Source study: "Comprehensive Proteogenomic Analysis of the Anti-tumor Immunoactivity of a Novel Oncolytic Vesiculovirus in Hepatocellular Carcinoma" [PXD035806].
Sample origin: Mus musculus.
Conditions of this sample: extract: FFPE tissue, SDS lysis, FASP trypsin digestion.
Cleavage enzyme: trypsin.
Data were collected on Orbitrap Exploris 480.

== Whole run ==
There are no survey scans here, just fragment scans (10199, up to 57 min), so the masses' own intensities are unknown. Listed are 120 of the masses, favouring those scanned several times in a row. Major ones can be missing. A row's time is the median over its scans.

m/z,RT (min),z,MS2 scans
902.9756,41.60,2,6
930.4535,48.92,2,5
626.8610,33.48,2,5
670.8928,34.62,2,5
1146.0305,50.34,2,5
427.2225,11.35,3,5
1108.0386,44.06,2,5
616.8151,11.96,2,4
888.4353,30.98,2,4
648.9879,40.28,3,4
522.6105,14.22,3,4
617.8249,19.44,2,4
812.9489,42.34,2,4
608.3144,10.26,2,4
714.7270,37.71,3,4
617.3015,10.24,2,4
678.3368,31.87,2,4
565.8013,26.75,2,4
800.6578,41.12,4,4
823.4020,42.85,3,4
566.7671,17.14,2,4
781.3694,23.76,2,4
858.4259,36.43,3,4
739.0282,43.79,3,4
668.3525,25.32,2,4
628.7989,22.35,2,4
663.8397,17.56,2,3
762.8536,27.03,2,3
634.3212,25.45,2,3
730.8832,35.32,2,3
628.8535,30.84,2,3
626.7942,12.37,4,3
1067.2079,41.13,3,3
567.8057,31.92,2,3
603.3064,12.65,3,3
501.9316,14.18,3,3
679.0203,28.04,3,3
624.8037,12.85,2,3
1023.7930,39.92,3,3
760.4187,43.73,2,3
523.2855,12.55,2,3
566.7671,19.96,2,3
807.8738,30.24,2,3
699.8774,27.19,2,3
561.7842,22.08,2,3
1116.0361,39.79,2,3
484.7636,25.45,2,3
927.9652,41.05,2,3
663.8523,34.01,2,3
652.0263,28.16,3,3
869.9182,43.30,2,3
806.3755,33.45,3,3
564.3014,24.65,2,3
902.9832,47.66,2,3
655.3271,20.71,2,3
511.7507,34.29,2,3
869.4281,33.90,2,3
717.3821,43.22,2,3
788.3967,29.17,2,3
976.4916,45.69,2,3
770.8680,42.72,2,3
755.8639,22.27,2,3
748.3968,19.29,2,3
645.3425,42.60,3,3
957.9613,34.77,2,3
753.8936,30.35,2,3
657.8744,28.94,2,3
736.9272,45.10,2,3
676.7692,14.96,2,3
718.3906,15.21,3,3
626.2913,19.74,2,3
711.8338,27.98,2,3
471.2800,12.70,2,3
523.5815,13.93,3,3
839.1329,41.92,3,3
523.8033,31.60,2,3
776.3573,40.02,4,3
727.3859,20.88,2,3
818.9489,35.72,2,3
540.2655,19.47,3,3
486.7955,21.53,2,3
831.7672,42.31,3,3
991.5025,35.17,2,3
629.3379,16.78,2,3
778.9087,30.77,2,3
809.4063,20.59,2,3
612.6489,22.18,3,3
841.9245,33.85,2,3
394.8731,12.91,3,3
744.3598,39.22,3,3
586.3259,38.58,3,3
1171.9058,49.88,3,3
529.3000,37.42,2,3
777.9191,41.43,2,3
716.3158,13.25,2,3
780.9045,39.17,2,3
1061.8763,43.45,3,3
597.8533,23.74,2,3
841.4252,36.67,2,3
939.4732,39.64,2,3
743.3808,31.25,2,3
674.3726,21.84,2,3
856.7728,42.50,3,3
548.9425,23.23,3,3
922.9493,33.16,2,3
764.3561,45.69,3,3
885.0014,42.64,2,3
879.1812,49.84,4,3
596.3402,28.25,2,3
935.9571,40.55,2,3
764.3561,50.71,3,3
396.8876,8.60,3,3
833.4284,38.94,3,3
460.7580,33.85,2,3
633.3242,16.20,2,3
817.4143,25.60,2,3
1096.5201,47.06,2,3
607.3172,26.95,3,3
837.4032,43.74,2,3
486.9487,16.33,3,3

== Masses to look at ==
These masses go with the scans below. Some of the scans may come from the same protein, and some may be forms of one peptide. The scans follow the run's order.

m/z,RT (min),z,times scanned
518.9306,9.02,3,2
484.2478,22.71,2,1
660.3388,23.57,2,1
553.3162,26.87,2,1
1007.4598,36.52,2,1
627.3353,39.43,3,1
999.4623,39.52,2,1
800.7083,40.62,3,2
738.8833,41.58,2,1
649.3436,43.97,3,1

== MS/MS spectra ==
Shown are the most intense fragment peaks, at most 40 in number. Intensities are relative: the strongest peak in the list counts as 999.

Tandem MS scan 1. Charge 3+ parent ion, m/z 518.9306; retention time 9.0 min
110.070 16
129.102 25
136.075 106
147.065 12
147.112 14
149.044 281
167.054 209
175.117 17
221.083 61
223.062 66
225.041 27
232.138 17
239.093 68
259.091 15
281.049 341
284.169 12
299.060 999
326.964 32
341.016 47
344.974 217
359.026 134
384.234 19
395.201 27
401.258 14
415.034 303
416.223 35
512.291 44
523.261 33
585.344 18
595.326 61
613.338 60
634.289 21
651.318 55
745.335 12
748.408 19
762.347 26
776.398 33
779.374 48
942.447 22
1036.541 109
Proposed sequence: RINQTYQQQYGR (99%)
Marked peaks:
136.075: immonium Y
175.117: y1
232.138: y2
384.234: b3
395.201: y3
512.291: b4
523.261: y4
585.344: a5
595.326: b5-H2O
613.338: b5
634.289: y5-NH3
651.318: y5
748.408: a6
762.347: y6-NH3
776.398: b6
779.374: y6
942.447: y7

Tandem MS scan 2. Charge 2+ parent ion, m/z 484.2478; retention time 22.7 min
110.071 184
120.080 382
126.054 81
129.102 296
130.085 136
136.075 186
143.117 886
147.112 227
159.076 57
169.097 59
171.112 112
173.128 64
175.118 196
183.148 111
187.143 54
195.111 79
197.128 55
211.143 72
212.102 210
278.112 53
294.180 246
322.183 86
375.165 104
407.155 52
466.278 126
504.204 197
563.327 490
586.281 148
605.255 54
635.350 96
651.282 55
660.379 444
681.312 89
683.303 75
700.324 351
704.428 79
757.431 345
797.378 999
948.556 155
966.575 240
Proposed sequence: GIPNYEFK (99%)
Marked peaks:
120.080: immonium F
129.102: y1-H2O
130.085: y1-NH3
136.075: immonium Y
143.117: a2
147.112: y1
171.112: b2
183.148: internal-IP-CO
211.143: internal-IP
212.102: internal-PN
278.112: internal-NY
294.180: y2
375.165: internal-PNY
407.155: internal-NYE
504.204: internal-PNYE
586.281: y4
683.303: y5-NH3
700.324: y5
797.378: y6

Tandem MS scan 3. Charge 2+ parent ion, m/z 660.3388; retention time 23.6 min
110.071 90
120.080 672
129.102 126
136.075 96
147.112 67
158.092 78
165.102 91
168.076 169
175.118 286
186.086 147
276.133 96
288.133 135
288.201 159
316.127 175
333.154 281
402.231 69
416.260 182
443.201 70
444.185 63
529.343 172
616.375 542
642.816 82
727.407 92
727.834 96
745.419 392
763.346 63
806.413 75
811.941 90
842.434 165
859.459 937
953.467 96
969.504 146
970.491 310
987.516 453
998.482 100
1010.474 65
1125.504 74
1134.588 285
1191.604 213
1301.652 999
Proposed sequence: QGFQNESLQLR (99%)
Marked peaks:
120.080: immonium F
158.092: a2
168.076: b2-H2O
175.118: y1
186.086: b2
276.133: internal-FQ
288.201: y2
316.127: b3-NH3
333.154: b3
416.260: y3
443.201: b4-H2O
444.185: b4-NH3
529.343: y4
616.375: y5
727.407: y6-H2O
745.419: y6
842.434: y7-NH3
859.459: y7
969.504: y8-H2O
970.491: y8-NH3
987.516: y8
1134.588: y9
1191.604: y10

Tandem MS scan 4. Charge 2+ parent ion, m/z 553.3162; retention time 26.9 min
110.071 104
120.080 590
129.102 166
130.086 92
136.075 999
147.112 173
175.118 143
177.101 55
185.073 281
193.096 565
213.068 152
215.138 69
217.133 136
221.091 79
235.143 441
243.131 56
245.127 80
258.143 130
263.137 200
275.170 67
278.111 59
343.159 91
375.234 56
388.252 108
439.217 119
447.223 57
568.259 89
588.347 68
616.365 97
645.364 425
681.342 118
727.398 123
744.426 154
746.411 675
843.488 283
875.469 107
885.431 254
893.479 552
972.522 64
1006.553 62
Proposed sequence: VYVQDILQK (99%)
Marked peaks:
129.102: y1-H2O
130.086: y1-NH3
136.075: immonium Y
147.112: y1
235.143: a2
245.127: b2-H2O
258.143: y2-NH3
263.137: b2
275.170: y2
343.159: internal-VQD
388.252: y3
616.365: y5
727.398: y6-NH3
744.426: y6
843.488: y7
1006.553: y8
Probable second peptide in the scan: GYGFIEYEK, 2+, precursor 553.26. Ions: b2 221.091, b3 278.111, y3 439.217, y4 568.259, y5 681.342, y7 885.431

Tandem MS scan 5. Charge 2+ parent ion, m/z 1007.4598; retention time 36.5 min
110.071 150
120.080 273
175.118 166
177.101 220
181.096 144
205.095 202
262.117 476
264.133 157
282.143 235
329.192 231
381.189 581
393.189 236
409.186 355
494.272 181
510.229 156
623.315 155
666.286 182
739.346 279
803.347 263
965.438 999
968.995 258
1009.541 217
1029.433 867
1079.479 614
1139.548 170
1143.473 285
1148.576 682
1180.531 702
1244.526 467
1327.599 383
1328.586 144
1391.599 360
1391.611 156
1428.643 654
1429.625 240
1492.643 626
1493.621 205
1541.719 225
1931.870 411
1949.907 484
Proposed sequence: GFGFITFTNPEHASDAM[+15.9949]R (99%)
Marked peaks:
110.071: immonium H
120.080: immonium F
175.118: y1
177.101: a2
205.095: b2
262.117: b3
329.192: y3-CH4SO
381.189: a4
393.189: y3
409.186: b4
623.315: b6
666.286: y6
739.346: y7-CH4SO
803.347: y7
965.438: y9-CH4SO
1029.433: y9
1079.479: y10-CH4SO
1143.473: y10
1180.531: y11-CH4SO
1244.526: y11
1327.599: y12-CH4SO
1391.599: y12
1428.643: y13-CH4SO
1492.643: y13
1541.719: y14-CH4SO

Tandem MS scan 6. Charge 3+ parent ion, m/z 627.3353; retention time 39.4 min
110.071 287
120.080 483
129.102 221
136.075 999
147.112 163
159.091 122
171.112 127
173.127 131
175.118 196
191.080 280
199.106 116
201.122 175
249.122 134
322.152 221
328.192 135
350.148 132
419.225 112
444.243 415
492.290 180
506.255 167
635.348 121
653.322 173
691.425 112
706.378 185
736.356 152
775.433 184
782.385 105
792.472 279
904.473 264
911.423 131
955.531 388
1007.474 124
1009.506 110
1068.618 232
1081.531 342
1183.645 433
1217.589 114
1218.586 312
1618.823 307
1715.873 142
Proposed sequence: GNPTVEVDLYTAKGLFR (99%)
Marked peaks:
120.080: immonium F
136.075: immonium Y
171.112: internal-GL
173.127: internal-TV-CO
175.118: y1
199.106: internal-PT
201.122: internal-TV
492.290: y4
691.425: y6
706.378: y12^2+
775.433: y7-NH3
792.472: y7
955.531: y8
1068.618: y9
1183.645: y10

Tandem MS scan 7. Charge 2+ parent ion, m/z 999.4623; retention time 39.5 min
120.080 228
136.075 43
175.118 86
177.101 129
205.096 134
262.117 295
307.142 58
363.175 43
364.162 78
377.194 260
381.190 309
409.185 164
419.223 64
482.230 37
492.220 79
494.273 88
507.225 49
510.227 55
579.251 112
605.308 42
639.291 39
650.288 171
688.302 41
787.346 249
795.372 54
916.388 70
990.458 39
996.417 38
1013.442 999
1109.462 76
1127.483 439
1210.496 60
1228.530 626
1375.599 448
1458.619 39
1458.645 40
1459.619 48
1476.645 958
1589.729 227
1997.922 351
Relative to scan 5, this peptide measures about 15.99 Da lighter. Recurring here: scan 5's b2, b3, b4 and y1. Shifted by that mass: scan 5's y3 to 377.194, y6 to 650.288, y7 to 787.346, y9 to 1013.442, y10 to 1127.483.
Proposed sequence: GFGFITFTNPEHASDAMR (99%)
Marked peaks:
120.080: immonium F
175.118: y1
177.101: a2
205.096: b2
262.117: b3
364.162: internal-PEH
377.194: y3
381.190: a4
409.185: b4
492.220: y4
507.225: y9^2+
579.251: y5
605.308: b6-H2O
650.288: y6
688.302: y12^2+
787.346: y7
795.372: y14^2+
916.388: y8
990.458: parent-H2O^2+
996.417: y9-NH3
1013.442: y9
1127.483: y10
1228.530: y11
1375.599: y12
1458.645: y13-H2O
1459.619: y13-NH3
1476.645: y13
1589.729: y14

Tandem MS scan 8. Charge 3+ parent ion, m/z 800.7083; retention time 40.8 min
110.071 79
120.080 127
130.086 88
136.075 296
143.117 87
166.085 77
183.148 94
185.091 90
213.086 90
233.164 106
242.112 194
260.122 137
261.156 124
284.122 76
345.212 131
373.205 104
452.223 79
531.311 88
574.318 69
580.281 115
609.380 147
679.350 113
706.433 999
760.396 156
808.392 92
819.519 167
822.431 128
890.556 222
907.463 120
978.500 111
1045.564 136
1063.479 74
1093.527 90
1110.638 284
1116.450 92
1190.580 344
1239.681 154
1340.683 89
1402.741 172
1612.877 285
Proposed sequence: SQHVQVEEGSEPDAFWEALGGK (99%)
Marked peaks:
110.071: immonium H
120.080: immonium F
130.086: y1-NH3
261.156: y3
284.122: internal-PDA
452.223: b4
574.318: y6
580.281: b5
679.350: b6
760.396: y7
808.392: b7
907.463: y8
978.500: y9
1063.479: b10-H2O
1093.527: y10
1190.580: y11
Probable second peptide in the scan: TTGIVM[+15.9949]DSGDGVTHTVPIYEGYALPHAILR, 4+, precursor 800.66. Ions: b3 260.122, b4 373.205, y5 609.380, y6 706.433, y7 819.519, y8 890.556, y10 1110.638, y11 1239.681, y12 1402.741, y14 1612.877

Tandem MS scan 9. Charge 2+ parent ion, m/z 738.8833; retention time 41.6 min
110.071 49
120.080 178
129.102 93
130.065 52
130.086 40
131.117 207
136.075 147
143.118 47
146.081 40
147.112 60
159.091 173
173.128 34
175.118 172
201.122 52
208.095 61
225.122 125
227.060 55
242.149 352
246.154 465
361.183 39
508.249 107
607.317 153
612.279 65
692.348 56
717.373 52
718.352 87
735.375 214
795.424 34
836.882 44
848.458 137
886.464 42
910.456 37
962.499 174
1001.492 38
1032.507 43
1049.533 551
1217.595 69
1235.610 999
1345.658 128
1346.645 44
Proposed sequence: IQWSNLQVFDAR (99%)
Marked peaks:
120.080: immonium F
159.091: immonium W
175.118: y1
225.122: b2-NH3
242.149: b2
246.154: y2
361.183: y3
508.249: y4
607.317: y5
612.279: b5-NH3
718.352: y6-NH3
735.375: y6
848.458: y7
962.499: y8
1032.507: y9-NH3
1049.533: y9
1217.595: y10-H2O
1235.610: y10
1345.658: y11-H2O
1346.645: y11-NH3

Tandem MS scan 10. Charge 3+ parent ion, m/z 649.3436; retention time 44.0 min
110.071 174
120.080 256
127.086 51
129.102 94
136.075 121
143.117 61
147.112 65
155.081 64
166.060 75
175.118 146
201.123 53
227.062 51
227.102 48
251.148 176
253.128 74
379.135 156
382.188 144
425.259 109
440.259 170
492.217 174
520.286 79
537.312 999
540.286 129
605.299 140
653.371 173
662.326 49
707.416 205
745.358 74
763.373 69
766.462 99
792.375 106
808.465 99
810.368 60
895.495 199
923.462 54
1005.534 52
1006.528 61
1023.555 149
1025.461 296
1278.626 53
Proposed sequence: IHMPTETLQELLDLHR (99%)
Marked peaks:
110.071: immonium H
175.118: y1
251.148: b2
382.188: b3
425.259: y3
540.286: y4
653.371: y5
810.368: b7
895.495: y7
923.462: b8
1005.534: y8-H2O
1006.528: y8-NH3
1023.555: y8

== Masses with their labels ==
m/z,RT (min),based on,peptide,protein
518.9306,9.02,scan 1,RINQTYQQQYGR,Anxa4
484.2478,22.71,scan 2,GIPNYEFK,Ufd1
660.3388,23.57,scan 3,QGFQNESLQLR,Gbp1
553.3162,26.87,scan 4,VYVQDILQK,Nos2
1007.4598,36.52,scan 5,GFGFITFTNPEHASDAM[+15.9949]R,Rbm3
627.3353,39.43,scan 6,GNPTVEVDLYTAKGLFR,Eno1 (or a close relative)
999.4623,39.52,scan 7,GFGFITFTNPEHASDAMR,Rbm3
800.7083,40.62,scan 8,SQHVQVEEGSEPDAFWEALGGK,Gsn
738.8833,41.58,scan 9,IQWSNLQVFDAR,Nos2
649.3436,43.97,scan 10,IHMPTETLQELLDLHR,Gbp1

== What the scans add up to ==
- Scans 3 and 10: 2 peptides of Guanylate-binding protein 1 (Gbp1, Q01514). These scans cover residues 341-356 and 561-571 of its 589 residues.
- Scans 4 and 9: 2 peptides of Nitric oxide synthase, inducible (Nos2, P29477). These scans cover residues 198-209 and 1048-1056 of its 1144 residues.